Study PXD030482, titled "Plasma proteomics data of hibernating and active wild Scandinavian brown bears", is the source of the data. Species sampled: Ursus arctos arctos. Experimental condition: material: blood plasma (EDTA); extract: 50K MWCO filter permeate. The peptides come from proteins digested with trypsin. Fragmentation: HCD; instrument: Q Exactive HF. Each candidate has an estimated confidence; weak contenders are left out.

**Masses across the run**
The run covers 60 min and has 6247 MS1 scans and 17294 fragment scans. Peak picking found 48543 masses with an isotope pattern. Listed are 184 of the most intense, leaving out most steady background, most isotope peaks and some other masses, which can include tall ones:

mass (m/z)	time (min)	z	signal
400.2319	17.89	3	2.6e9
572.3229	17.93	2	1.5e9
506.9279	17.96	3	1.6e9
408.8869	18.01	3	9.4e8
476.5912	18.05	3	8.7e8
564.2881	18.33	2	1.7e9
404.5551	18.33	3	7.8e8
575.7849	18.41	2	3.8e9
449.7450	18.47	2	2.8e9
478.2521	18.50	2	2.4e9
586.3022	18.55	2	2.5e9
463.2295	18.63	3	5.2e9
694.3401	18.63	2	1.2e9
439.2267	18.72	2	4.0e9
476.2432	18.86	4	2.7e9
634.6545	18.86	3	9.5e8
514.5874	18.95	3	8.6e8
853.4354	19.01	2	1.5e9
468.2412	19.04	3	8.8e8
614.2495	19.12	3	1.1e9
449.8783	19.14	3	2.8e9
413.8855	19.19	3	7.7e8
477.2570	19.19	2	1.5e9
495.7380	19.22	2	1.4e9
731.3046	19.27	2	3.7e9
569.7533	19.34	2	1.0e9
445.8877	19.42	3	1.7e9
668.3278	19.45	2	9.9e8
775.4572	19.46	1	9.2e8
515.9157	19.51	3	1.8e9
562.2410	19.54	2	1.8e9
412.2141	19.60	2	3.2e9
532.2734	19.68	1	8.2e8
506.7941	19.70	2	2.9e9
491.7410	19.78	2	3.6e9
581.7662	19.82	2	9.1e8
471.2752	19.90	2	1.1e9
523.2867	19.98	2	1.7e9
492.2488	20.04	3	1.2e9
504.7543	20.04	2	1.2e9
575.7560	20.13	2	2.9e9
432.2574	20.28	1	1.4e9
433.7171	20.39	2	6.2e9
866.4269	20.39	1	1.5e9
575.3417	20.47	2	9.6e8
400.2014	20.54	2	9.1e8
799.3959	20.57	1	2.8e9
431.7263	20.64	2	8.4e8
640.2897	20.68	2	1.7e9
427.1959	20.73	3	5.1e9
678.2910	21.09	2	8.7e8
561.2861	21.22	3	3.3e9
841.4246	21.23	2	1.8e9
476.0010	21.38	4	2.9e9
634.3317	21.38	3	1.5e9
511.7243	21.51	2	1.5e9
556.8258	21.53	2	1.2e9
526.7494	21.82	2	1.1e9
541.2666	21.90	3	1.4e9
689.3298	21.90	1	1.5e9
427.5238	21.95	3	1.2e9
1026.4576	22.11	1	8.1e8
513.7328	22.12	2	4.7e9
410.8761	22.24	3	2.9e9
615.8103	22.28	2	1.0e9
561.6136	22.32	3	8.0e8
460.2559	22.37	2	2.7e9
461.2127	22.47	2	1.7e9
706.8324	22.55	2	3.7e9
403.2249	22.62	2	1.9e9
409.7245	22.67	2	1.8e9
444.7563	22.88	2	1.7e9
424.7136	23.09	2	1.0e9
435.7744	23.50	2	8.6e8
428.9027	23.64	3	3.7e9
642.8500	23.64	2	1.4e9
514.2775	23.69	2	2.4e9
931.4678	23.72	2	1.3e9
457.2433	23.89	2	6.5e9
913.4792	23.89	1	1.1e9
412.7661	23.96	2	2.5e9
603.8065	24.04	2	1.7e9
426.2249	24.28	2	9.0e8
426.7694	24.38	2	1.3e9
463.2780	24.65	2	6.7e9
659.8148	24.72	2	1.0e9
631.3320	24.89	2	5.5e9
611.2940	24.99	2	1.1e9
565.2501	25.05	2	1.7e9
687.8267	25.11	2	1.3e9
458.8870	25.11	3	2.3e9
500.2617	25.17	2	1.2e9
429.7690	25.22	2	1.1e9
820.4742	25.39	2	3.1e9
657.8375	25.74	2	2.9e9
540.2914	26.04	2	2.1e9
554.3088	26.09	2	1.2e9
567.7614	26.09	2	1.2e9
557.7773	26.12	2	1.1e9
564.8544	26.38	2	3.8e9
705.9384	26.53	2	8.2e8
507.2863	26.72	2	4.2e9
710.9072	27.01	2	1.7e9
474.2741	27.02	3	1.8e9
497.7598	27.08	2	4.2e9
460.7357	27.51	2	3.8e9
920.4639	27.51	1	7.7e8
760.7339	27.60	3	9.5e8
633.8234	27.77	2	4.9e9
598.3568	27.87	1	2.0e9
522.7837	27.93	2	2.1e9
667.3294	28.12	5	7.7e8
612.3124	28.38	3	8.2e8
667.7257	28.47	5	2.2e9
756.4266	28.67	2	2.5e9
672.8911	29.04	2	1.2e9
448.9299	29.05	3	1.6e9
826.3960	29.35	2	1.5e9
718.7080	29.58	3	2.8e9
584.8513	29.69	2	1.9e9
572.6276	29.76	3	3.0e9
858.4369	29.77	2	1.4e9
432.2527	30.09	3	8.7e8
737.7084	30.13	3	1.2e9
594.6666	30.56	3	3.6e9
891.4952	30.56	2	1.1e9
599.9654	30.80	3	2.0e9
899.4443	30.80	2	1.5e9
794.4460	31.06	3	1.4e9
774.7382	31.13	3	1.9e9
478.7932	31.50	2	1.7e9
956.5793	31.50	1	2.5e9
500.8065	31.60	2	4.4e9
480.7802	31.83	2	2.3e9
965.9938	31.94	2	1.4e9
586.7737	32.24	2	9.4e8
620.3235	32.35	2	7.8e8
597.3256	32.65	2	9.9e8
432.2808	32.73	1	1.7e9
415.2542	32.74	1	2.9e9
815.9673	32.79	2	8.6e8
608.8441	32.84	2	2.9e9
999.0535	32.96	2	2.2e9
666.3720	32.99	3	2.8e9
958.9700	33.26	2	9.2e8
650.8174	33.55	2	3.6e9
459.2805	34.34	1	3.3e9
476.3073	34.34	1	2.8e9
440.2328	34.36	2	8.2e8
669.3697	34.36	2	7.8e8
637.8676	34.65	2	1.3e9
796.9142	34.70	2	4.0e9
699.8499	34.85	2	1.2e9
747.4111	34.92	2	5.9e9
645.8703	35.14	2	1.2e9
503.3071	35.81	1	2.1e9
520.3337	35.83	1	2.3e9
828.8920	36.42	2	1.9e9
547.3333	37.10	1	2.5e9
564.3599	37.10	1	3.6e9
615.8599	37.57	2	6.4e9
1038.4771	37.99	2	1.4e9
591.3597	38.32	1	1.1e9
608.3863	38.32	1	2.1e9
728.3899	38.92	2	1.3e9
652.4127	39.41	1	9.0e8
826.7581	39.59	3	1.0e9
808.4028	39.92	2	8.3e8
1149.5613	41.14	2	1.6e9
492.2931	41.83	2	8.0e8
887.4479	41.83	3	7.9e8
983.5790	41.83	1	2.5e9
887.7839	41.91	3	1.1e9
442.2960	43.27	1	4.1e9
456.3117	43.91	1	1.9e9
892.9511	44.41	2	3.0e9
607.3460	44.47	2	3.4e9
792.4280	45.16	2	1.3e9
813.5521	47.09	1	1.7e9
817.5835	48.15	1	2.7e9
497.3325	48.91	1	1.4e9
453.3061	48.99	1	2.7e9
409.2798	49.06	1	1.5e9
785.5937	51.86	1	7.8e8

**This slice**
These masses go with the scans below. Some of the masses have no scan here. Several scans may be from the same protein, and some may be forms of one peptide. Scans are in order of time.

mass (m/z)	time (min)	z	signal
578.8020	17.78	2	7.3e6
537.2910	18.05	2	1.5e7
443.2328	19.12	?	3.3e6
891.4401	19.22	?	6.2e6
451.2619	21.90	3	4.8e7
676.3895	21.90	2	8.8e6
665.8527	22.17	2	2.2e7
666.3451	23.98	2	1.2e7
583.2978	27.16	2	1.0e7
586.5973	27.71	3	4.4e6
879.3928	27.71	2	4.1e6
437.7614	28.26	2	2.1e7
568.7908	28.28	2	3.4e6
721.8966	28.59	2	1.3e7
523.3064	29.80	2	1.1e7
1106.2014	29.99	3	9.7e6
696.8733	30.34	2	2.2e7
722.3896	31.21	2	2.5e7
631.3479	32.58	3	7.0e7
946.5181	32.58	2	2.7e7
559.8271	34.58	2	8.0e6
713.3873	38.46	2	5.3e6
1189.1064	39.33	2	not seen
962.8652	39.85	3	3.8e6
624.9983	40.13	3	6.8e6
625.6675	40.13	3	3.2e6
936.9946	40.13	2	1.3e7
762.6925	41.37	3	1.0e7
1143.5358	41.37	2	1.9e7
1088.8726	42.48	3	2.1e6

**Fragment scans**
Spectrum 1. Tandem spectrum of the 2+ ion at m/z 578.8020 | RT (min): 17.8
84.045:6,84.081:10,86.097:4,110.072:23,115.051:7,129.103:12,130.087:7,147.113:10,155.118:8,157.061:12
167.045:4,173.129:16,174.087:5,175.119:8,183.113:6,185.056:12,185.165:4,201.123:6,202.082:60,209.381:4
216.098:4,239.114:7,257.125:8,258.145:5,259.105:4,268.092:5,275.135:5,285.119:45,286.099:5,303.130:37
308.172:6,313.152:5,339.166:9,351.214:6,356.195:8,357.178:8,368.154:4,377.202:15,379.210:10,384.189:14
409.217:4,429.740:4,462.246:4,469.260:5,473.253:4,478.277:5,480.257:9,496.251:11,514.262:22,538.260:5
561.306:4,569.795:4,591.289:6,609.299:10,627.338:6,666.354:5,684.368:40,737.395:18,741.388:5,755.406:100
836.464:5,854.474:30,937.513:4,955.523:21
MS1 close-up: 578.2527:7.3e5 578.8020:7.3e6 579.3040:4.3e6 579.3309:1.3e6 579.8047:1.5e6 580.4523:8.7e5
Ranking:
1. SNTVAGLHTEK (prob. 99%)
From: Apolipoprotein B-100 (APOB, A0A8M1F8I6, Ursus maritimus)
Peaks accounted for: 755.406 is y7, 202.082 is b2, 285.119 is b3-H2O, 684.368 is y6, 303.130 is b3, 854.474 is y8, 110.072 is imm(H), 514.262 is y4, 955.523 is y9, 737.395 is y7-H2O, 173.129 is TV-CO internal, 377.202 is y3, 384.189 is b4-H2O, 129.103 is y1-H2O, 185.056 is b2-NH3, 496.251 is y4-H2O, 147.113 is y1, 84.081 is imm(K-NH3), 379.210 is AGLH internal, 130.087 is y1-NH3, 239.114 is HT internal, 201.123 is TV internal, 183.113 is TV-H2O internal, 84.045 is imm(E-H2O), 308.172 is GLH internal, 469.260 is y9-H2O++, 836.464 is y8-H2O, 258.145 is y2-H2O, 666.354 is y6-H2O, 275.135 is a3, 174.087 is a2, 937.513 is y9-H2O, 569.795 is precursor-H2O++, 216.098 is NT internal, 409.217 is GLHT internal, 86.097 is imm(L/I)

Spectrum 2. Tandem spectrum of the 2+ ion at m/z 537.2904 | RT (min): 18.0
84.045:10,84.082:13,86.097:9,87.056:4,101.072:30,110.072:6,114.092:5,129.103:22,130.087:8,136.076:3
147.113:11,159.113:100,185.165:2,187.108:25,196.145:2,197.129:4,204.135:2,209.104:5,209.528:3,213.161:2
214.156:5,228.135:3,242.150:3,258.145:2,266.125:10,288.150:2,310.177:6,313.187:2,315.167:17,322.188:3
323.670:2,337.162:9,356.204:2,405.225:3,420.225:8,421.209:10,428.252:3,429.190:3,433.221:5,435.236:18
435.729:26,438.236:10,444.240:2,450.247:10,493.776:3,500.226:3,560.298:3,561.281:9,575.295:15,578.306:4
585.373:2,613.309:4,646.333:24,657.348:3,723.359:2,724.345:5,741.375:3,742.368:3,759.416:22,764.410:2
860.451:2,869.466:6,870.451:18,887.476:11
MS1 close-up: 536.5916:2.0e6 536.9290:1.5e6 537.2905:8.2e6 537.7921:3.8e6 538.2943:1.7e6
Ranking:
1. SVQLAHQYK (prob. 99%)
From: Apolipoprotein B-100 (APOB, A0A8M1F8I6, Ursus maritimus)
Peaks accounted for: 159.113 is a2, 101.072 is imm(Q), 435.729 is y7-NH3++, 187.108 is b2, 646.333 is y5, 129.103 is y1-H2O, 759.416 is y6, 870.451 is y7-NH3, 315.167 is b3, 575.295 is y4, 84.082 is imm(K-NH3), 147.113 is y1, 887.476 is y7, 438.236 is y3, 450.247 is QLAH internal, 266.125 is HQ internal, 421.209 is y3-NH3, 84.045 is imm(Q-NH3), 337.162 is AHQ internal, 86.097 is imm(L/I), 420.225 is y3-H2O, 130.087 is y1-NH3, 110.072 is imm(H), 310.177 is y2, 214.156 is QL-CO internal, 209.104 is AH internal, 500.226 is AHQY internal, 228.135 is VQ internal, 242.150 is QL internal, 322.188 is LAH internal, 428.252 is b4, 493.776 is y8++, 136.076 is imm(Y), 429.190 is HQY internal, 444.240 is y7++, 764.410 is b7, 313.187 is QLA internal, 288.150 is y4++, 323.670 is y5++

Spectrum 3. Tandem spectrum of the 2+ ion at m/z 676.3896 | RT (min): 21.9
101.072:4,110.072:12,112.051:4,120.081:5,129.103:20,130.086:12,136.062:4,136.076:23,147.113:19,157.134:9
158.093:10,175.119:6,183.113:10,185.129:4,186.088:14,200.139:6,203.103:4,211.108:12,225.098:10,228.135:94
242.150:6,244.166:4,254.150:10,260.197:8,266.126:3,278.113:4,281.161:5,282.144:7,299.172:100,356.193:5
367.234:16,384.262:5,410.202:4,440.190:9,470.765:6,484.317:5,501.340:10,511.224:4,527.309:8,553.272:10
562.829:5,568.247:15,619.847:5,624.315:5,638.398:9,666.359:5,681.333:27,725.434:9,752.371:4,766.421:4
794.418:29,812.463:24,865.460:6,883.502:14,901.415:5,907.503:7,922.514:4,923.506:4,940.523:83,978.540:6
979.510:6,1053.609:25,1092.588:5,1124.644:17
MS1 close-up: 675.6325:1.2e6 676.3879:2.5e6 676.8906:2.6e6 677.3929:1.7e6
Ranking:
1. INALGASSHQLIK (prob. 99%)
From: Apolipoprotein B-100 (APOB, A0A8M1F8I6, Ursus maritimus)
Peaks accounted for: 299.172 is b3, 228.135 is b2, 940.523 is y9, 1053.609 is y10, 812.463 is y7, 129.103 is y1-H2O, 147.113 is y1, 1124.644 is y11, 883.502 is y8, 186.088 is NA internal, 211.108 is b2-NH3, 110.072 is imm(H), 130.086 is y1-NH3, 225.098 is SH internal, 501.340 is y4, 158.093 is NA-CO internal, 725.434 is y6, 638.398 is y5, 440.190 is SSHQ internal, 157.134 is AL-CO internal, 260.197 is y2, 527.309 is y10++, 282.144 is b3-NH3, 200.139 is a2, 470.765 is y9++, 242.150 is QL internal, 281.161 is b3-H2O, 562.829 is y11++, 1092.588 is b11, 356.193 is NALG internal, 484.317 is y4-NH3, 619.847 is y12++, 922.514 is y9-H2O, 101.072 is imm(Q), 185.129 is AL internal, 266.126 is HQ internal

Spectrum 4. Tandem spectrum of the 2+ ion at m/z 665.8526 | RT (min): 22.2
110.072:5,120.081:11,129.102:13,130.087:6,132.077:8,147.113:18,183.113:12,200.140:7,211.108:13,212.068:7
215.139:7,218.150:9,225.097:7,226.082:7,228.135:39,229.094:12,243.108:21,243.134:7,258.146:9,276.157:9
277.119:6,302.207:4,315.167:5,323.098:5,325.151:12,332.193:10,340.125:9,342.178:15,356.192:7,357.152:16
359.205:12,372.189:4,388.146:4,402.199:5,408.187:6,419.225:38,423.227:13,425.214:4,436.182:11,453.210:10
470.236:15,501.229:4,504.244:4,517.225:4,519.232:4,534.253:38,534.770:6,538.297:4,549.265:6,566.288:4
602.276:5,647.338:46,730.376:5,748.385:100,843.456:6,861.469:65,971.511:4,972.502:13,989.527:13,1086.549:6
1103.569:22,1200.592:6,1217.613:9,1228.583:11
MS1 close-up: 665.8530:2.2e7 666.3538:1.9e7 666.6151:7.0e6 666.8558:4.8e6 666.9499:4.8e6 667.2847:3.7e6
Ranking:
1. INNQLTLDSNAK (prob. 99%)
From: Apolipoprotein B-100 (APOB, A0A8M1F8I6, Ursus maritimus)
Peaks accounted for: 748.385 is y7, 861.469 is y8, 647.338 is y6, 228.135 is b2, 419.225 is y4, 534.253 is y5, 1103.569 is y10, 243.108 is NQ internal, 147.113 is y1, 357.152 is NNQ internal, 470.236 is b4, 342.178 is b3, 129.102 is y1-H2O, 211.108 is b2-NH3, 972.502 is y9-NH3, 989.527 is y9, 325.151 is b3-NH3, 229.094 is NN internal, 332.193 is y3, 453.210 is b4-NH3, 1217.613 is y11, 218.150 is y2, 200.140 is a2, 215.139 is LT internal, 356.192 is NQL internal, 1086.549 is y10-NH3, 1200.592 is y11-NH3, 843.456 is y8-H2O, 130.087 is y1-NH3, 730.376 is y7-H2O, 402.199 is y4-NH3, 315.167 is y3-NH3, 517.225 is y5-NH3, 388.146 is DSNA internal, 566.288 is b5-NH3, 971.511 is y9-H2O

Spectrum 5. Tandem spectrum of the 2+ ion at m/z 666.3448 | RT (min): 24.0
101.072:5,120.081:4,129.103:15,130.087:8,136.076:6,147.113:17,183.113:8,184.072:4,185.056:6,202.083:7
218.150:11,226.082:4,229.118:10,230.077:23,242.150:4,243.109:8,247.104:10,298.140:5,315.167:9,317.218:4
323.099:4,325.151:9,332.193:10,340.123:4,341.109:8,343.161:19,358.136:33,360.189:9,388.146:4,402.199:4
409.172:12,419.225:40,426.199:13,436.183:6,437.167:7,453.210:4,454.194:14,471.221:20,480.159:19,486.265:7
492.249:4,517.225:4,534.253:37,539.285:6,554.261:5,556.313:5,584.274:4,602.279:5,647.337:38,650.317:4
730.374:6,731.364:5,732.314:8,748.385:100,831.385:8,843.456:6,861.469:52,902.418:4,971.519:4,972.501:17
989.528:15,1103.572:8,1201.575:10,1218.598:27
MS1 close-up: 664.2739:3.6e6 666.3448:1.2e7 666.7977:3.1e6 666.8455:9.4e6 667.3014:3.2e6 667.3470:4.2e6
Compared with scan 4, the neutral mass is about 0.98 Da heavier. The peaks in common include that scan's y3, y4, y5, y6, y7, y8, y9 and y10. Moved by the same mass: that scan's b2 to 229.118, b3 to 343.161, b4 to 471.221, y11 to 1218.598.
Ranking:
1. IN(deam)NQLTLDSNAK (prob. 99%)
From: Apolipoprotein B-100 (APOB, A0A8M1F8I6, Ursus maritimus)
Peaks accounted for: 748.385 is y7, 861.469 is y8, 419.225 is y4, 647.337 is y6, 534.253 is y5, 358.136 is N(deam)NQ internal, 1218.598 is y11, 230.077 is N(deam)N internal, 471.221 is b4, 343.161 is b3, 972.501 is y9-NH3, 147.113 is y1, 989.528 is y9, 129.103 is y1-H2O, 454.194 is b4-NH3, 218.150 is y2, 229.118 is b2, 332.193 is y3, 1201.575 is y11-NH3, 325.151 is b3-H2O, 315.167 is a3, 130.087 is y1-NH3, 1103.572 is y10, 243.109 is NQ internal, 202.083 is SN internal, 486.265 is y9-H2O++, 843.456 is y8-H2O, 730.374 is y7-H2O, 101.072 is imm(Q), 731.364 is y7-NH3, 402.199 is y4-NH3, 971.519 is y9-H2O, 388.146 is DSNA internal, 453.210 is b4-H2O, 242.150 is QL internal, 184.072 is SN-H2O internal, 517.225 is y5-NH3

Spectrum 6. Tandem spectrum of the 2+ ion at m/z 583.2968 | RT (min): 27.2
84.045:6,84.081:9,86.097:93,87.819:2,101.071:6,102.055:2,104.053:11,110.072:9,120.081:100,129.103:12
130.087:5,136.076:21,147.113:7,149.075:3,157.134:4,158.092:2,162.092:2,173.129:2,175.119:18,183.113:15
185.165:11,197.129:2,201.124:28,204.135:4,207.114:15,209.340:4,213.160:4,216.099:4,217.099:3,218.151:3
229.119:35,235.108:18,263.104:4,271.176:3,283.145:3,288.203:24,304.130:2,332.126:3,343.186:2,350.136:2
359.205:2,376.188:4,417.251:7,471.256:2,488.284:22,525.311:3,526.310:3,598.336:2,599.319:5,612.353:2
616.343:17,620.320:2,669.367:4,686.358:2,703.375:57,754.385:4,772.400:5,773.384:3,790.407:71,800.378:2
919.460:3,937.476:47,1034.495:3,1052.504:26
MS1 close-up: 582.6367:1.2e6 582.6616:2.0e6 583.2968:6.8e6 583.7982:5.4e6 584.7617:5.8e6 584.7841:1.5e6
Ranking:
1. LDFSSQAELR (prob. 99%)
From: Apolipoprotein B-100 (APOB, A0A8M1F8I6, Ursus maritimus)
Peaks accounted for: 120.081 is imm(F), 86.097 is imm(L/I), 790.407 is y7, 703.375 is y6, 937.476 is y8, 229.119 is b2, 201.124 is a2, 1052.504 is y9, 288.203 is y2, 488.284 is y4, 235.108 is FS internal, 175.119 is y1, 616.343 is y5, 207.114 is FS-CO internal, 417.251 is y3, 84.045 is imm(E-H2O), 101.071 is imm(Q), 599.319 is y5-NH3, 772.400 is y7-H2O, 216.099 is SQ internal, 263.104 is DF internal, 376.188 is b3, 773.384 is y7-NH3, 271.176 is y2-NH3, 332.126 is DFS-H2O internal, 217.099 is FS-H2O internal, 919.460 is y8-H2O, 1034.495 is y9-H2O, 350.136 is DFS internal, 158.092 is y1-NH3, 598.336 is y5-H2O, 102.055 is imm(E), 343.186 is y6-H2O++, 471.256 is y4-NH3

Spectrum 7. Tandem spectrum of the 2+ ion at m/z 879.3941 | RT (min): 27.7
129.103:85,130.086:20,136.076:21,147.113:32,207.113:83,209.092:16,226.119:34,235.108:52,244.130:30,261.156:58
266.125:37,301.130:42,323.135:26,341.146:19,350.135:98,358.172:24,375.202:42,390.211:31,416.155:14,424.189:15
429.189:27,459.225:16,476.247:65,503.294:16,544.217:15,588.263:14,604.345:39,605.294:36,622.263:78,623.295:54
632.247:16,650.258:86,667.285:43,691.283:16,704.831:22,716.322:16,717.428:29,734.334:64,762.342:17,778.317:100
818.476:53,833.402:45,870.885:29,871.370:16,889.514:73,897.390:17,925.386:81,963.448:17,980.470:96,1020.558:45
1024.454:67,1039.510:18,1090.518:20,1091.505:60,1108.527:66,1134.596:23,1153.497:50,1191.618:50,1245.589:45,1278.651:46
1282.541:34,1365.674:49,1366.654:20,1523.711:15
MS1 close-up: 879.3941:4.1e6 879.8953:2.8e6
Ranking:
1. SFDYHQFVEETNNK (prob. 99%)
From: Apolipoprotein B-100 (APOB, A0A8M1F8I6, Ursus maritimus)
Peaks accounted for: 778.317 is b6, 350.135 is b3, 980.470 is y8, 650.258 is b5, 129.103 is y1-H2O, 207.113 is a2, 925.386 is b7, 622.263 is a5, 1024.454 is b8, 1108.527 is y9, 476.247 is y4, 734.334 is y6, 1091.505 is y9-NH3, 261.156 is y2, 623.295 is y10++, 235.108 is b2, 1153.497 is b9, 833.402 is y7, 1245.589 is y10, 375.202 is y3, 301.130 is YH internal, 266.125 is HQ internal, 605.294 is y5, 1282.541 is b10, 147.113 is y1, 244.130 is y2-NH3, 870.885 is precursor-NH3++, 429.189 is YHQ internal, 358.172 is y3-NH3, 704.831 is y11++, 136.076 is imm(Y), 1090.518 is y9-H2O, 130.086 is y1-NH3, 897.390 is a7, 762.342 is y12++, 963.448 is y8-NH3, 716.322 is y6-H2O, 459.225 is y4-NH3, 632.247 is b5-H2O, 544.217 is DYHQ internal, 416.155 is DYH internal, 588.263 is y5-NH3

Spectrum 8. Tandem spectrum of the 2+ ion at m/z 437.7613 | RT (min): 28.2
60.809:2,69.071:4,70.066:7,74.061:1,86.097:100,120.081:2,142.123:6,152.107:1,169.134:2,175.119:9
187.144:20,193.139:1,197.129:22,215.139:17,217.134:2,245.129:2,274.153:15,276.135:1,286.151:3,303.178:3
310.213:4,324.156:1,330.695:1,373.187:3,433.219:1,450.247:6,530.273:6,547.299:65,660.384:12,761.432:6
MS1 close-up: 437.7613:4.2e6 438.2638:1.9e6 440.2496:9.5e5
Ranking:
1. ITIPFQR (prob. 99%)
From: Apolipoprotein B-100 (APOB, A0A8M1F8I6, Ursus maritimus)
Peaks accounted for: 86.097 is imm(L/I), 547.299 is y4, 197.129 is b2-H2O, 187.144 is a2, 215.139 is b2, 274.153 is y4++, 660.384 is y5, 175.119 is y1, 70.066 is imm(P), 761.432 is y6, 530.273 is y4-NH3, 450.247 is y3, 310.213 is b3-H2O, 286.151 is y2-NH3, 373.187 is PFQ internal, 303.178 is y2, 245.129 is PF internal, 217.134 is PF-CO internal, 120.081 is imm(F), 433.219 is y3-NH3, 74.061 is imm(T), 330.695 is y5++, 276.135 is FQ internal

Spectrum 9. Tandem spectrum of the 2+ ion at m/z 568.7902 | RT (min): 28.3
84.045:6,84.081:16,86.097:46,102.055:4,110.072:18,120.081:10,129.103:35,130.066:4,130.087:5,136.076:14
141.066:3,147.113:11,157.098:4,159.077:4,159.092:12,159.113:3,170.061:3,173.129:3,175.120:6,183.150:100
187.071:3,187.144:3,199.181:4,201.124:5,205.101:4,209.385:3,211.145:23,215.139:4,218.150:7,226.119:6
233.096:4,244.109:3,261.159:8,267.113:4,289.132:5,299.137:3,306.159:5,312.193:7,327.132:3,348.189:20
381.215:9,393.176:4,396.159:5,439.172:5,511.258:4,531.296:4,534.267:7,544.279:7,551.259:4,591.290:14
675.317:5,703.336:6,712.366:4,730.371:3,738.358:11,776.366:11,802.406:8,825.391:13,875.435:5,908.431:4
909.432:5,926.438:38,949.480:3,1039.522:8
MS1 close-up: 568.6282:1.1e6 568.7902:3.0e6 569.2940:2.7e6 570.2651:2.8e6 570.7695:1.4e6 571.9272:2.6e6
Ranking:
1. PITSFGWSNK (prob. 99%)
From: Apolipoprotein B-100 (APOB, A0A8M1F8I6, Ursus maritimus)
Peaks accounted for: 183.150 is a2, 86.097 is imm(L/I), 926.438 is y8, 129.103 is y1-H2O, 211.145 is b2, 348.189 is y3, 84.081 is imm(K-NH3), 591.290 is y5, 825.391 is y7, 159.092 is imm(W), 738.358 is y6, 147.113 is y1, 120.081 is imm(F), 381.215 is b4-H2O, 261.159 is y2, 1039.522 is y9, 312.193 is b3, 534.267 is y4, 130.087 is y1-NH3, 215.139 is IT internal, 908.431 is y8-H2O, 393.176 is TSFG internal, 511.258 is y9-H2O++, 187.144 is IT-CO internal, 244.109 is GW internal

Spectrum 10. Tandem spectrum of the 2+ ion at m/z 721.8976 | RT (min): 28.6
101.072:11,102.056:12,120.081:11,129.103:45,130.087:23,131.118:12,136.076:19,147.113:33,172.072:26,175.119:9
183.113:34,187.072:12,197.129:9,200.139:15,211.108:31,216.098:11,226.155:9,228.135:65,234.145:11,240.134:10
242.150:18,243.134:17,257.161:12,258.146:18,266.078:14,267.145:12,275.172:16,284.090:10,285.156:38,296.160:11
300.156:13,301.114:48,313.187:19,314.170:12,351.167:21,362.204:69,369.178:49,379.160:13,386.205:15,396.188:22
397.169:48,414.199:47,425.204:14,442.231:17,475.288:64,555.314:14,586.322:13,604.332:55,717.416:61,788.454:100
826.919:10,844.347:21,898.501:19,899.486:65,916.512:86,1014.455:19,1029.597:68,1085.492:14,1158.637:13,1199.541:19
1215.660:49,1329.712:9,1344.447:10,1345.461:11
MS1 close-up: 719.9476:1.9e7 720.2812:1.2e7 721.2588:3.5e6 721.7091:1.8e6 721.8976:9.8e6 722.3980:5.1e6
Ranking:
1. LNGEIQALELSQK (prob. 99%)
From: Apolipoprotein B-100 (APOB, A0A8M1F8I6, Ursus maritimus)
Peaks accounted for: 788.454 is y7, 916.512 is y8, 362.204 is y3, 1029.597 is y9, 899.486 is y8-NH3, 228.135 is b2, 475.288 is y4, 717.416 is y6, 604.332 is y5, 1215.660 is y11, 397.169 is b4-NH3, 301.114 is NGE internal, 414.199 is b4, 129.103 is y1-H2O, 285.156 is b3, 147.113 is y1, 211.108 is b2-NH3, 172.072 is NG internal, 130.087 is y1-NH3, 396.188 is b4-H2O, 898.501 is y8-H2O, 313.187 is IQA internal, 242.150 is IQ internal, 258.146 is y2-NH3, 442.231 is EIQA internal, 243.134 is EI internal, 275.172 is y2, 200.139 is a2, 386.205 is a4, 300.156 is GEI internal, 586.322 is y5-H2O, 1158.637 is y10, 102.056 is imm(E), 187.072 is GE internal, 267.145 is b3-H2O, 314.170 is ALE internal, 257.161 is a3, 296.160 is ALE-H2O internal, 101.072 is imm(Q), 216.098 is SQ internal, 1329.712 is y12

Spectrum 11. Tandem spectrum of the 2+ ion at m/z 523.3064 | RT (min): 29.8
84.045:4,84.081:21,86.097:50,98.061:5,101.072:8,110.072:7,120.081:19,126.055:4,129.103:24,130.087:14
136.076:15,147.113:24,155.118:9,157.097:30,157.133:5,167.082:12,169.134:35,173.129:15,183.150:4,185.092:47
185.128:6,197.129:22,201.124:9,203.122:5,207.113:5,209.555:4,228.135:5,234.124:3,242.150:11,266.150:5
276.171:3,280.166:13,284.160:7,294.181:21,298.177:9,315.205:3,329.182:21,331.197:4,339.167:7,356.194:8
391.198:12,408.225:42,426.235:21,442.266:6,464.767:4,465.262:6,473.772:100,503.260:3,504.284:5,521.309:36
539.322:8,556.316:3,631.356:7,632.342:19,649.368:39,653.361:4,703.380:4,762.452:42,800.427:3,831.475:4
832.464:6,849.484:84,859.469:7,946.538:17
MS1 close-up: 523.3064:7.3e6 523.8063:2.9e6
Ranking:
1. VPSIQINFK (prob. 99%)
From: Apolipoprotein B-100 (APOB, A0A8M1F8I6, Ursus maritimus)
Peaks accounted for: 473.772 is y8++, 849.484 is y7, 86.097 is imm(L/I), 185.092 is PS internal, 762.452 is y6, 408.225 is y3, 649.368 is y5, 521.309 is y4, 169.134 is a2, 157.097 is PS-CO internal, 129.103 is y1-H2O, 147.113 is y1, 197.129 is b2, 329.182 is SIQ internal, 294.181 is y2, 84.081 is imm(K-NH3), 426.235 is PSIQ internal, 120.081 is imm(F), 632.342 is y5-NH3, 946.538 is y8, 173.129 is SI-CO internal, 130.087 is y1-NH3, 280.166 is PSI-H2O internal, 167.082 is PS-H2O internal, 391.198 is y3-NH3, 242.150 is IQ internal, 298.177 is PSI internal, 201.124 is SI internal, 101.072 is imm(Q), 539.322 is PSIQI internal, 356.194 is QIN internal, 284.160 is b3, 832.464 is y7-NH3, 465.262 is y8-NH3++, 442.266 is SIQI internal, 504.284 is y4-NH3, 266.150 is b3-H2O, 228.135 is IN internal, 653.361 is PSIQIN internal, 831.475 is y7-H2O, 464.767 is y8-H2O++, 84.045 is imm(Q-NH3), 276.171 is y2-H2O, 503.260 is QINF internal

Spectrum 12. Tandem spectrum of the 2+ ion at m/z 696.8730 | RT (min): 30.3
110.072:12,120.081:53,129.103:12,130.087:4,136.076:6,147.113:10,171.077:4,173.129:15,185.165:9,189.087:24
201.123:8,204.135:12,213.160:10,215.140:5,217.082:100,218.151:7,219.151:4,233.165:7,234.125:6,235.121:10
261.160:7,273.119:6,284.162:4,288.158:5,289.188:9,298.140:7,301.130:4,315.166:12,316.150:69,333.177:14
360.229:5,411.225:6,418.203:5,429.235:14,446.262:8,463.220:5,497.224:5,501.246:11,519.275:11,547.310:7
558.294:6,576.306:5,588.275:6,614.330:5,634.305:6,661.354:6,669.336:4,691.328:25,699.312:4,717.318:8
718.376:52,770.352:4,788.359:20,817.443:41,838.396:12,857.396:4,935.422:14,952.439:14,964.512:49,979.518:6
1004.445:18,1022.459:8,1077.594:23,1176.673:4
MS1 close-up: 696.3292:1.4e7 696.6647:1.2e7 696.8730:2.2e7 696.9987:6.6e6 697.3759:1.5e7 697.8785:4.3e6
Ranking:
1. SEVLFVGNTIEGK (prob. 99%)
From: Apolipoprotein B-100 (APOB, A0A8M1F8I6, Ursus maritimus)
Peaks accounted for: 217.082 is b2, 316.150 is b3, 120.081 is imm(F), 718.376 is y7, 964.512 is y9, 817.443 is y8, 189.087 is a2, 1077.594 is y10, 333.177 is y3, 429.235 is b4, 315.166 is y3-H2O, 204.135 is y2, 129.103 is y1-H2O, 147.113 is y1, 213.160 is VL internal, 185.165 is VL-CO internal, 446.262 is y4, 298.140 is b3-H2O, 547.310 is y5, 261.160 is LF internal, 233.165 is LF-CO internal, 273.119 is GNT internal, 411.225 is b4-H2O, 661.354 is y6, 558.294 is b5-H2O, 360.229 is VLF internal, 576.306 is b5, 288.158 is a3, 215.140 is TI internal, 1176.673 is y11, 130.087 is y1-NH3
Likely interfering peptide: SLYHSEAFSINFGDTEAAK, 3+, precursor 696.33. Ions: 201.123 is b2, 218.151 is y2, 289.188 is y3, 501.246 is b4, 519.275 is y5, 588.275 is b5, 634.305 is y6, 691.328 is y7, 717.318 is b6, 788.359 is b7, 838.396 is y8, 935.422 is b8, 952.439 is y9, 1022.459 is b9

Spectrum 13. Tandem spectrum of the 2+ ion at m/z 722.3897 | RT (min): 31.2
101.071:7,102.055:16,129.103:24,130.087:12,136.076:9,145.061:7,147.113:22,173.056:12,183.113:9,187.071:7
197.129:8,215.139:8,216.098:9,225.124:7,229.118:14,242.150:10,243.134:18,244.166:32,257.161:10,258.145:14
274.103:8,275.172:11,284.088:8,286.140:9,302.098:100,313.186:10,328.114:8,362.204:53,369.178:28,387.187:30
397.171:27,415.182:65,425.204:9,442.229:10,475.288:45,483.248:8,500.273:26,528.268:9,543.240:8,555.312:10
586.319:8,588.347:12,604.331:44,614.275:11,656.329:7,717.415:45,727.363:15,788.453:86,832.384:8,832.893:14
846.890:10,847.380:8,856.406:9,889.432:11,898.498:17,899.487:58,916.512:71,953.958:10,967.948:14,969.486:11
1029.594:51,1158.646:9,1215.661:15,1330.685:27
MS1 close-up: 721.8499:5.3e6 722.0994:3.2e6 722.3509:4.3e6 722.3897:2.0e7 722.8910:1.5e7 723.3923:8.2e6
Compared with scan 10, the neutral mass is about 0.98 Da heavier. The peaks in common include scan 10's y4, y5, y6, y7, y8, y9, y10 and y11. Moved by the same mass: scan 10's b2 to 229.118, b3 to 286.140, b4 to 415.182, y12 to 1330.685.
Ranking:
1. LN(deam)GEIQALELSQK (prob. 99%)
From: Apolipoprotein B-100 (APOB, A0A8M1F8I6, Ursus maritimus)
Peaks accounted for: 302.098 is N(deam)GE internal, 788.453 is y7, 916.512 is y8, 415.182 is b4, 899.487 is y8-NH3, 362.204 is y3, 1029.594 is y9, 475.288 is y4, 717.415 is y6, 604.331 is y5, 387.187 is a4, 1330.685 is y12, 397.171 is b4-H2O, 500.273 is a5, 129.103 is y1-H2O, 147.113 is y1, 243.134 is EI internal, 898.498 is y8-H2O, 102.055 is imm(E), 1215.661 is y11, 727.363 is b7, 229.118 is b2, 258.145 is a3, 173.056 is N(deam)G internal, 130.087 is y1-NH3, 969.486 is b9, 275.172 is y2, 242.150 is IQ internal, 257.161 is y2-H2O, 442.229 is EIQA internal, 313.186 is IQA internal, 216.098 is SQ internal, 286.140 is b3, 528.268 is b5, 1158.646 is y10, 215.139 is EI-CO internal, 586.319 is y5-H2O, 284.088 is N(deam)GE-H2O internal, 225.124 is EI-H2O internal, 101.071 is imm(Q), 145.061 is N(deam)G-CO internal, 656.329 is b6, 187.071 is GE internal

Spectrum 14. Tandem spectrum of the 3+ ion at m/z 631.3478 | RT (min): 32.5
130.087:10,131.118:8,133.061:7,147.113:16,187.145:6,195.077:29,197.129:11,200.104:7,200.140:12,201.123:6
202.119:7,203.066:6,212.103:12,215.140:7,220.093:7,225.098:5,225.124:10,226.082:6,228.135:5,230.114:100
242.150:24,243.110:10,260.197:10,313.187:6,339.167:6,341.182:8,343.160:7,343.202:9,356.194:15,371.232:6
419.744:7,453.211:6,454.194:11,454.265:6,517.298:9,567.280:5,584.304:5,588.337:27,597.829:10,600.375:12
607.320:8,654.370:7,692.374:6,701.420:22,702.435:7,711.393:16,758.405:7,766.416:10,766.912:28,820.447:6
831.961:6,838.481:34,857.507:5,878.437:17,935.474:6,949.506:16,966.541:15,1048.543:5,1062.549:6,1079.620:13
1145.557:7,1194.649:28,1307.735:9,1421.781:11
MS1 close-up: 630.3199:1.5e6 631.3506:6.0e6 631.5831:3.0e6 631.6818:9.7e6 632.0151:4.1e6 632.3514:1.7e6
Ranking:
1. TQIQNIDIQHLAEQLK (prob. 99%)
From: Apolipoprotein B-100 (APOB, A0A8M1F8I6, Ursus maritimus)
Peaks accounted for: 230.114 is b2, 838.481 is y7, 766.912 is y13-NH3++, 1194.649 is y10, 588.337 is y5, 242.150 is QI internal, 701.420 is y6, 949.506 is y8-NH3, 711.393 is y12++, 147.113 is y1, 356.194 is IQN internal, 966.541 is y8, 1079.620 is y9, 200.140 is NI-CO internal, 212.103 is b2-H2O, 1421.781 is y12, 766.416 is y13-H2O++, 260.197 is y2, 597.829 is y10++, 243.110 is QN internal, 130.087 is y1-NH3, 517.298 is y4, 1307.735 is y11, 343.202 is b3, 419.744 is y7++, 343.160 is NID internal, 202.119 is a2, 654.370 is y11++, 371.232 is y3-NH3, 831.961 is y14++, 228.135 is NI internal

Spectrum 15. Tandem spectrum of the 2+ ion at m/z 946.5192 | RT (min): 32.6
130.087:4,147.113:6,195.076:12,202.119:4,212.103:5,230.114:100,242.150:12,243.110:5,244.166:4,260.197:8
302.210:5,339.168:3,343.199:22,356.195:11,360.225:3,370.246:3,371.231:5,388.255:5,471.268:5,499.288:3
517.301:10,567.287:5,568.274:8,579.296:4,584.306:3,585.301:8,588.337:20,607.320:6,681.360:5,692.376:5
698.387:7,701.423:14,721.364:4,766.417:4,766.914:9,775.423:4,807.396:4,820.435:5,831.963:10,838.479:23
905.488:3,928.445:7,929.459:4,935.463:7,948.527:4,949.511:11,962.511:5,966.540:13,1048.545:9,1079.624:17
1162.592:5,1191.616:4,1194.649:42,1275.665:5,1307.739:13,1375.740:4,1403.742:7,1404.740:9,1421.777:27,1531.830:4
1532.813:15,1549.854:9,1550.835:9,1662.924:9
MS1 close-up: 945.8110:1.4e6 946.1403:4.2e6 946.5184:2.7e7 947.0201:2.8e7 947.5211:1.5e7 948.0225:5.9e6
Same neutral mass as scan 14, at another charge and at about the same time. Shared peaks include that scan's y6, y7, y8, y9, y10, y11, y12 and y14++.
Ranking:
1. TQIQNIDIQHLAEQLK (prob. 99%)
From: Apolipoprotein B-100 (APOB, A0A8M1F8I6, Ursus maritimus)
Peaks accounted for: 230.114 is b2, 1194.649 is y10, 1421.777 is y12, 838.479 is y7, 343.199 is b3, 588.337 is y5, 1079.624 is y9, 1532.813 is y13-NH3, 701.423 is y6, 966.540 is y8, 1307.739 is y11, 242.150 is QI internal, 356.195 is IQN internal, 949.511 is y8-NH3, 517.301 is y4, 831.963 is y14++, 1662.924 is y14, 766.914 is y13-NH3++, 1404.740 is y12-NH3, 585.301 is b5, 260.197 is y2, 568.274 is b5-NH3, 698.387 is b6, 147.113 is y1, 243.110 is QN internal, 681.360 is b6-NH3, 388.255 is y3, 371.231 is y3-NH3, 567.287 is b5-H2O, 212.103 is b2-H2O, 1531.830 is y13-H2O, 766.417 is y13-H2O++, 1191.616 is b10, 1375.740 is b12, 948.527 is y8-H2O, 202.119 is a2, 130.087 is y1-NH3, 775.423 is y13++, 499.288 is y4-H2O, 370.246 is y3-H2O

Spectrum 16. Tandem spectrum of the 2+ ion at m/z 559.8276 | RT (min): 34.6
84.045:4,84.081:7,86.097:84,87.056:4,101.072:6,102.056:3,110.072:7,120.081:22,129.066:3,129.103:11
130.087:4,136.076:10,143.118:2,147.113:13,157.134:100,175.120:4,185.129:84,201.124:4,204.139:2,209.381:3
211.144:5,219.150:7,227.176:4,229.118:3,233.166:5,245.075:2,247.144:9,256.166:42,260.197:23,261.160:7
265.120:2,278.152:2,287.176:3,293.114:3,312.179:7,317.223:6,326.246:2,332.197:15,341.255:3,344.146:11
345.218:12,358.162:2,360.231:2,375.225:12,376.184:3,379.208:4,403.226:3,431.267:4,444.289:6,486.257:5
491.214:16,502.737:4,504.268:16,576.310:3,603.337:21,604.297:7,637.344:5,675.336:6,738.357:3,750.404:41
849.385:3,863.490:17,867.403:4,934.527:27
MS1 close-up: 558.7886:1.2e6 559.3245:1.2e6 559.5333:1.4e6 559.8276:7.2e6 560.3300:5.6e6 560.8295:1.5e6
Ranking:
1. ALALFVEDIK (prob. 99%)
From: Apolipoprotein B-100 (APOB, A0A8M1F8I6, Ursus maritimus)
Peaks accounted for: 157.134 is a2, 86.097 is imm(L/I), 185.129 is b2, 256.166 is b3, 750.404 is y6, 934.527 is y8, 260.197 is y2, 120.081 is imm(F), 603.337 is y5, 863.490 is y7, 491.214 is FVED internal, 504.268 is y4, 332.197 is ALF internal, 147.113 is y1, 375.225 is y3, 344.146 is VED internal, 129.103 is y1-H2O, 247.144 is FV internal, 219.150 is FV-CO internal, 261.160 is LF internal, 84.081 is imm(K-NH3), 486.257 is y4-H2O, 233.166 is LF-CO internal, 130.087 is y1-NH3, 431.267 is ALFV internal, 84.045 is imm(E-H2O), 201.124 is VE-CO internal, 102.056 is imm(E), 229.118 is VE internal, 360.231 is LFV internal, 358.162 is EDI internal, 245.075 is ED internal

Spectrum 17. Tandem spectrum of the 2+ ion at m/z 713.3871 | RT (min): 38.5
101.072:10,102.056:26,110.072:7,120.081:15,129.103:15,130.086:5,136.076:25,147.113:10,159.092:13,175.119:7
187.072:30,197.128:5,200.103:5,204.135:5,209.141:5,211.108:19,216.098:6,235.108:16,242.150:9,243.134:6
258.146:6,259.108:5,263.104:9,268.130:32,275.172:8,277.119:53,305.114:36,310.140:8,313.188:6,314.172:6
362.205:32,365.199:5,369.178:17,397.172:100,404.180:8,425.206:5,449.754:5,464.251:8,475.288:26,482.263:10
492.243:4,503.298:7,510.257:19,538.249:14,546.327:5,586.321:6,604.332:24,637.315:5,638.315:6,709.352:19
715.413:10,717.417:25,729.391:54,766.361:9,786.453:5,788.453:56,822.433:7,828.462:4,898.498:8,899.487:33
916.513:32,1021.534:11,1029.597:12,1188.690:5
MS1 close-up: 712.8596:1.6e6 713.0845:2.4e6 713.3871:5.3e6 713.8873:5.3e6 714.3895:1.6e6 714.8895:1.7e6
Relative to scan 10, this peptide measures about 17.02 Da lighter. Recurring here: scan 10's y2, y3, y4, y5, y6, y7, y8 and y9. Shifted by that mass: that scan's b2 to 211.108, b3 to 268.130, b4 to 397.172.
Ranking:
1. LN(-nh3)GEIQALELSQK (prob. 75%)
From: Apolipoprotein B-100 (APOB, A0A8M1F8I6, Ursus maritimus), if the peptide is right
Peaks accounted for: 397.172 is b4, 788.453 is y7, 899.487 is y8-NH3, 916.513 is y8, 268.130 is b3, 362.205 is y3, 187.072 is GE internal, 102.056 is imm(E), 475.288 is y4, 717.417 is y6, 604.332 is y5, 709.352 is b7, 211.108 is b2, 510.257 is b5, 369.178 is a4, 129.103 is y1-H2O, 1029.597 is y9, 482.263 is a5, 147.113 is y1, 101.072 is imm(Q), 242.150 is IQ internal, 275.172 is y2, 898.498 is y8-H2O, 822.433 is b8, 216.098 is SQ internal, 258.146 is y2-NH3, 313.188 is IQA internal, 638.315 is b6, 243.134 is EI internal, 314.172 is ALE internal, 586.321 is y5-H2O, 449.754 is y8-H2O++, 130.086 is y1-NH3, 200.103 is QA internal, 492.243 is b5-H2O

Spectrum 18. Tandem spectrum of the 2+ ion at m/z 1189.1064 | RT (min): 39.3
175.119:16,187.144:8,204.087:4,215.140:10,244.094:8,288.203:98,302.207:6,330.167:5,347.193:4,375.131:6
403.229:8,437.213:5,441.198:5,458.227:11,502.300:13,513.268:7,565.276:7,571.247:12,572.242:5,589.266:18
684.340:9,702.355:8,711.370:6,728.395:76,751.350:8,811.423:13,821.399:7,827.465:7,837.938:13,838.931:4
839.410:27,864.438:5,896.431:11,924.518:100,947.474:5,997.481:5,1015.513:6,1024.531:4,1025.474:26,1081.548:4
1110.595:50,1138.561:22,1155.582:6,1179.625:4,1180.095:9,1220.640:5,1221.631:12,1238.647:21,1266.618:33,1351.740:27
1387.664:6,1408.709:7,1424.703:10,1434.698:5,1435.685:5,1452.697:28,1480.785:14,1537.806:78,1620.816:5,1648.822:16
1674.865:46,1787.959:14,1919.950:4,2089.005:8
Ranking:
1. TIDQMLHGELQWPVPEVDLR as its M+1 isotope (prob. 99%)
From: Apolipoprotein B-100 (APOB, A0A8M1F8I6, Ursus maritimus)
Peaks accounted for: 924.518 is y8, 288.203 is y2, 1537.806 is y13, 728.395 is y6, 1110.595 is y9, 1674.865 is y14, 1266.618 is b11, 1452.697 is b12, 1351.740 is y11, 839.410 is b7, 1025.474 is b9, 1138.561 is b10, 1238.647 is y10, 589.266 is b5, 1648.822 is b14, 175.119 is y1, 1787.959 is y15, 1480.785 is y12, 837.938 is y14++, 502.300 is y4, 1221.631 is y10-NH3, 458.227 is b4, 896.431 is b8, 1424.703 is a12, 215.140 is b2, 1180.095 is precursor-NH3++, 684.340 is b6-H2O, 187.144 is a2, 403.229 is y3, 702.355 is b6, 2089.005 is b18, 244.094 is DQ internal, 827.465 is y7, 821.399 is b7-H2O, 375.131 is DQM internal, 1015.513 is y17-NH3++, 711.370 is y6-NH3, 864.438 is b15-H2O++, 1620.816 is a14, 997.481 is a9, 437.213 is LHGE internal, 1434.698 is b12-H2O, 572.242 is b5-NH3, 330.167 is b3, 441.198 is b4-NH3, 1220.640 is y10-H2O, 1081.548 is y18++

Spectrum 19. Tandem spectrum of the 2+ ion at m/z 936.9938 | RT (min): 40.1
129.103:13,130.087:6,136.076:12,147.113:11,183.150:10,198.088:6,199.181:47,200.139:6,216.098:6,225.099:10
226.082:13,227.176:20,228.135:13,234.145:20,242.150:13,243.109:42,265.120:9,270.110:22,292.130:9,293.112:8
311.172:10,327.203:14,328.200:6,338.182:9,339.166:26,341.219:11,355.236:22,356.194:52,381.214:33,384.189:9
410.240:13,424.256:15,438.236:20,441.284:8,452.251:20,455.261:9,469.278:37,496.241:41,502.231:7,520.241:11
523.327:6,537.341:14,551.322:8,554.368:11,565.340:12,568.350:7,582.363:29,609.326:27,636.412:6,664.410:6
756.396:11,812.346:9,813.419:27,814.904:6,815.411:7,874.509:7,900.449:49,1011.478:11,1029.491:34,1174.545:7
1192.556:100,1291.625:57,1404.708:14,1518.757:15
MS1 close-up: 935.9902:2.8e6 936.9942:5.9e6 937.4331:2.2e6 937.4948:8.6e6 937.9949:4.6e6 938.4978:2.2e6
Ranking:
1. LIQNLVYESGFLDFSK (prob. 99%)
From: Apolipoprotein B-100 (APOB, A0A8M1F8I6, Ursus maritimus)
Peaks accounted for: 1192.556 is y10, 1291.625 is y11, 356.194 is IQN internal, 900.449 is y8, 199.181 is a2, 243.109 is QN internal, 496.241 is y4, 469.278 is b4, 1029.491 is y9, 381.214 is y3, 582.363 is b5, 609.326 is y5, 813.419 is y7, 355.236 is b3, 227.176 is b2, 234.145 is y2, 452.251 is b4-NH3, 1518.757 is y13, 327.203 is NLV internal, 1404.708 is y12, 242.150 is IQ internal, 228.135 is NL internal, 129.103 is y1-H2O, 565.340 is b5-NH3, 136.076 is imm(Y), 756.396 is y6, 147.113 is y1, 1011.478 is y9-H2O, 554.368 is a5, 455.261 is QNLV internal, 265.120 is YE-CO internal, 292.130 is SGF internal, 441.284 is a4, 293.112 is YE internal, 815.411 is y14-H2O++ isotope, 1174.545 is y10-H2O, 664.410 is b6-NH3, 200.139 is NL-CO internal, 814.904 is y14-H2O++, 130.087 is y1-NH3

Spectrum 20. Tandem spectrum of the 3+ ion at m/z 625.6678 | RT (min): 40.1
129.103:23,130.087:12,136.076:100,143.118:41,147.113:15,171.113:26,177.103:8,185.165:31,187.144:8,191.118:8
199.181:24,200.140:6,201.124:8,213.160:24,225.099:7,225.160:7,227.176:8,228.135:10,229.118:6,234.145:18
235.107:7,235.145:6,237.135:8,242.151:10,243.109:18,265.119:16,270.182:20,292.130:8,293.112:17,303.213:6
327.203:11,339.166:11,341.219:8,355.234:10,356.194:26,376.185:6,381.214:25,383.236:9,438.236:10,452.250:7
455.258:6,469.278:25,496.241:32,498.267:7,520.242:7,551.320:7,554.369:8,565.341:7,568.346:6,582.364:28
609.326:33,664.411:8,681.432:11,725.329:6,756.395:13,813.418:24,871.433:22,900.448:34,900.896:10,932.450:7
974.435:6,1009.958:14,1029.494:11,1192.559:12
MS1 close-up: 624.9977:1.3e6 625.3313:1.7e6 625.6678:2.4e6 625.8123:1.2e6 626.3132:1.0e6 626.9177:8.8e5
Ranking:
1. LIQNLVYESGFLDFSK as its M+2 isotope (prob. 99%)
From: Apolipoprotein B-100 (APOB, A0A8M1F8I6, Ursus maritimus)
Peaks accounted for: 136.076 is imm(Y), 900.448 is y8, 609.326 is y5, 496.241 is y4, 185.165 is LV-CO internal, 582.364 is b5, 356.194 is IQN internal, 381.214 is y3, 469.278 is b4, 199.181 is a2, 813.418 is y7, 213.160 is LV internal, 129.103 is y1-H2O, 234.145 is y2, 243.109 is QN internal, 293.112 is YE internal, 265.119 is YE-CO internal, 147.113 is y1, 756.395 is y6, 1192.559 is y10, 130.087 is y1-NH3, 1029.494 is y9, 681.432 is b6, 327.203 is NLV internal, 355.234 is b3, 242.151 is IQ internal, 228.135 is NL internal, 292.130 is SGF internal, 227.176 is b2, 554.369 is a5, 201.124 is LD-CO internal, 452.250 is b4-NH3, 235.107 is FS internal, 565.341 is b5-NH3, 229.118 is LD internal, 376.185 is FLD internal, 200.140 is NL-CO internal

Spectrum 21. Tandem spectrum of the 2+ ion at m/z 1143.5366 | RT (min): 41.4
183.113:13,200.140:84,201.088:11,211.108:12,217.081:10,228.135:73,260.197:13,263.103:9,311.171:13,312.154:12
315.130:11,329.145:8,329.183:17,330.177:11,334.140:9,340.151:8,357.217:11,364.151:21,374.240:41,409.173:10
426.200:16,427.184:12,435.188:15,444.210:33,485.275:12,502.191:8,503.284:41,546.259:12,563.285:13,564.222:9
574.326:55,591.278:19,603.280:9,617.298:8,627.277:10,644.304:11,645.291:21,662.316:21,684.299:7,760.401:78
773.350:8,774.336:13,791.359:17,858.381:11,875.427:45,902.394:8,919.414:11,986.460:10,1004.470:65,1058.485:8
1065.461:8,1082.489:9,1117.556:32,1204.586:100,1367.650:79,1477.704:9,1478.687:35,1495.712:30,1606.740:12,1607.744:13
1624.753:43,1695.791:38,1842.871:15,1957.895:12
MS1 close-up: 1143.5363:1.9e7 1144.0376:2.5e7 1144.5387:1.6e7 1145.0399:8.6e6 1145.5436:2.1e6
Ranking:
1. NLTDFAEQYSIEDWAENLK (prob. 99%)
From: Apolipoprotein B-100 (APOB, A0A8M1F8I6, Ursus maritimus)
Peaks accounted for: 1204.586 is y10, 200.140 is a2, 1367.650 is y11, 760.401 is y6, 228.135 is b2, 1004.470 is y8, 574.326 is y5, 875.427 is y7, 1624.753 is y13, 503.284 is y4, 374.240 is y3, 1695.791 is y14, 1478.687 is y12-NH3, 444.210 is b4, 1117.556 is y9, 1495.712 is y12, 364.151 is TDF internal, 645.291 is b6-NH3, 662.316 is b6, 591.278 is b5, 329.183 is b3, 791.359 is b7, 426.200 is b4-H2O, 435.188 is TDFA internal, 1842.871 is y15, 311.171 is b3-H2O, 260.197 is y2, 563.285 is a5, 774.336 is b7-NH3, 1607.744 is y13-H2O isotope, 427.184 is b4-NH3, 211.108 is b2-NH3, 312.154 is b3-NH3, 1957.895 is y16, 1606.740 is y13-H2O, 485.275 is y4-H2O, 644.304 is b6-H2O, 919.414 is b8, 315.130 is AEN internal, 357.217 is y3-NH3, 201.088 is AE internal, 217.081 is TD internal, 986.460 is y8-H2O, 334.140 is DFA internal, 263.103 is DF internal, 1477.704 is y12-H2O, 1082.489 is b9, 329.145 is AEQ internal, 773.350 is b7-H2O, 902.394 is b8-NH3, 502.191 is EDWA internal, 1065.461 is b9-NH3

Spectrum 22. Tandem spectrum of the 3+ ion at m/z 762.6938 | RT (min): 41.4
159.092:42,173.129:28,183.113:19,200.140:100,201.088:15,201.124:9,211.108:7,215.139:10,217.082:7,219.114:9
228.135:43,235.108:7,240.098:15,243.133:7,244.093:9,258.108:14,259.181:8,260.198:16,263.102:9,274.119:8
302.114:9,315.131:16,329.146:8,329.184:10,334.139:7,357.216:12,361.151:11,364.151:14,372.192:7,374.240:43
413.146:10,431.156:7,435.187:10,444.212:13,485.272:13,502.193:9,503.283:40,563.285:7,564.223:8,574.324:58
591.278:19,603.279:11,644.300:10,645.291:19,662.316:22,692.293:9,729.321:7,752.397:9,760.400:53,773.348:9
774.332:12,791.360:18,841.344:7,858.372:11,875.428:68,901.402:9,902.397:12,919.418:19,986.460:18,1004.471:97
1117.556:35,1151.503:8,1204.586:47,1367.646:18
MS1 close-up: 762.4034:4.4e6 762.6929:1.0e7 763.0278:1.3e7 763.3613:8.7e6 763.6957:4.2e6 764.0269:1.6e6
Same neutral mass as scan 21, at another charge and at about the same time. Shared peaks include that scan's y4, y5, y6, y7, y8, y9, y10 and y11.
Ranking:
1. NLTDFAEQYSIEDWAENLK (prob. 99%)
From: Apolipoprotein B-100 (APOB, A0A8M1F8I6, Ursus maritimus)
Peaks accounted for: 200.140 is a2, 1004.471 is y8, 875.428 is y7, 574.324 is y5, 760.400 is y6, 1204.586 is y10, 374.240 is y3, 228.135 is b2, 159.092 is imm(W), 503.283 is y4, 1117.556 is y9, 173.129 is SI-CO internal, 662.316 is b6, 591.278 is b5, 919.418 is b8, 645.291 is b6-NH3, 183.113 is SI-H2O internal, 791.360 is b7, 1367.646 is y11, 986.460 is y8-H2O, 260.198 is y2, 315.131 is AEN internal, 240.098 is EQ-H2O internal, 201.088 is AE internal, 364.151 is TDF internal, 258.108 is EQ internal, 485.272 is y4-H2O, 444.212 is b4, 774.332 is b7-NH3, 357.216 is y3-NH3, 902.397 is b8-NH3, 215.139 is LT internal, 435.187 is TDFA internal, 329.184 is b3, 644.300 is b6-H2O, 413.146 is EDW-H2O internal, 302.114 is DW internal, 201.124 is SI internal, 773.348 is b7-H2O, 263.102 is DF internal, 219.114 is FA internal, 901.402 is b8-H2O, 502.193 is EDWA internal, 244.093 is EN internal, 1151.503 is b10-H2O, 329.146 is AEQ internal, 274.119 is DW-CO internal, 563.285 is a5, 243.133 is IE internal, 334.139 is DFA internal, 217.082 is TD internal, 431.156 is EDW internal, 211.108 is b2-NH3, 235.108 is DF-CO internal, 372.192 is y6-NH3++

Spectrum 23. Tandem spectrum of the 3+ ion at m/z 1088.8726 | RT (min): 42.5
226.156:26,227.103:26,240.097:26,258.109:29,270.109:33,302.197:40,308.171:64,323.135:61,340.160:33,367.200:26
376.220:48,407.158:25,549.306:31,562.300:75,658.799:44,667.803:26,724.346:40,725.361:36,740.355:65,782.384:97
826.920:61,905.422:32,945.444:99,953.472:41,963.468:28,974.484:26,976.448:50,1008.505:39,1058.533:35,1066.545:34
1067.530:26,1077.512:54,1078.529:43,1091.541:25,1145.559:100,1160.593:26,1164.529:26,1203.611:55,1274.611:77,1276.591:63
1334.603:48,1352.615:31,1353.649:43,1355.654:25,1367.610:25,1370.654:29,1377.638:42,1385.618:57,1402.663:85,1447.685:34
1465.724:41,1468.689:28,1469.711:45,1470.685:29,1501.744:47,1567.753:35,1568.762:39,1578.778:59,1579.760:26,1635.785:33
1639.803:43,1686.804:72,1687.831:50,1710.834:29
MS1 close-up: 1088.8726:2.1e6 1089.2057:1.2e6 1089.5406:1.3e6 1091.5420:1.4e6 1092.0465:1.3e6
Ranking:
1. DYQVPDLHIPEFQ(deam)LPHMSHTLDVPTFGK as its M+2 isotope (prob. 45%)
From: Apolipoprotein B-100 (APOB, A0A8M1F8I6, Ursus maritimus), if the peptide is right
Peaks accounted for: 1469.711 is y13, 1447.685 is b25-H2O++, 549.306 is y5, 1370.654 is y24-NH3++, 1160.593 is b10-H2O, 407.158 is b3, 1091.541 is y19++

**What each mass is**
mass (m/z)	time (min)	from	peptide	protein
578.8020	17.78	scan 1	SNTVAGLHTEK	APOB
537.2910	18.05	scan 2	SVQLAHQYK	APOB
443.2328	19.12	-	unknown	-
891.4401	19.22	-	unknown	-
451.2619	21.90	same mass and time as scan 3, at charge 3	INALGASSHQLIK	APOB
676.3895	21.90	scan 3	INALGASSHQLIK	APOB
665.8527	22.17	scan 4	INNQLTLDSNAK	APOB
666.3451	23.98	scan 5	IN(deam)NQLTLDSNAK	APOB
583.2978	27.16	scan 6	LDFSSQAELR	APOB
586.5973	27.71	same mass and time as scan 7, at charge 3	SFDYHQFVEETNNK	APOB
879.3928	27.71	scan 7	SFDYHQFVEETNNK	APOB
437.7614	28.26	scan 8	ITIPFQR	APOB
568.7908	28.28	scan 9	PITSFGWSNK	APOB
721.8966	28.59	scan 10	LNGEIQALELSQK	APOB
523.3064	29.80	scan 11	VPSIQINFK	APOB
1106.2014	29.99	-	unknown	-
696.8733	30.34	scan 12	SEVLFVGNTIEGK	APOB
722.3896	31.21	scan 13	LN(deam)GEIQALELSQK	APOB
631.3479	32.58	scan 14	TQIQNIDIQHLAEQLK	APOB
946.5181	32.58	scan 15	TQIQNIDIQHLAEQLK	APOB
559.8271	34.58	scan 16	ALALFVEDIK	APOB
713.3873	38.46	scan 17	LN(-nh3)GEIQALELSQK (uncertain)	APOB, if the peptide is right
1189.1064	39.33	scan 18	TIDQMLHGELQWPVPEVDLR as its M+1 isotope	APOB
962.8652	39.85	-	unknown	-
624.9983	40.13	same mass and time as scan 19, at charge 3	LIQNLVYESGFLDFSK	APOB
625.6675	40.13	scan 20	LIQNLVYESGFLDFSK as its M+2 isotope	APOB
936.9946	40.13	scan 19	LIQNLVYESGFLDFSK	APOB
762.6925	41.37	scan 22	NLTDFAEQYSIEDWAENLK	APOB
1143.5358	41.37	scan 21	NLTDFAEQYSIEDWAENLK	APOB
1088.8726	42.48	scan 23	DYQVPDLHIPEFQ(deam)LPHMSHTLDVPTFGK as its M+2 isotope (only a guess)	APOB, if the peptide is right

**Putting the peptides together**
- Scans 1, 2, 3, 4, 5, 6, 7, 8, 9, 10, 11, 12, 13, 14, 15, 16, 18, 19, 20, 21 and 22: 16 peptides of Apolipoprotein B-100 (APOB, A0A8M1F8I6, Ursus maritimus). These scans cover residues 2265-2280, 2297-2303, 2328-2340, 2355-2363, 2423-2436, 2444-2456, 2459-2468, 2554-2572, 2620-2628, 2669-2688, 2835-2858, 2871-2882, 2892-2901, 2947-2956 and 2964-2979 of its 4441 residues. Scans 17 and 23 may belong here too.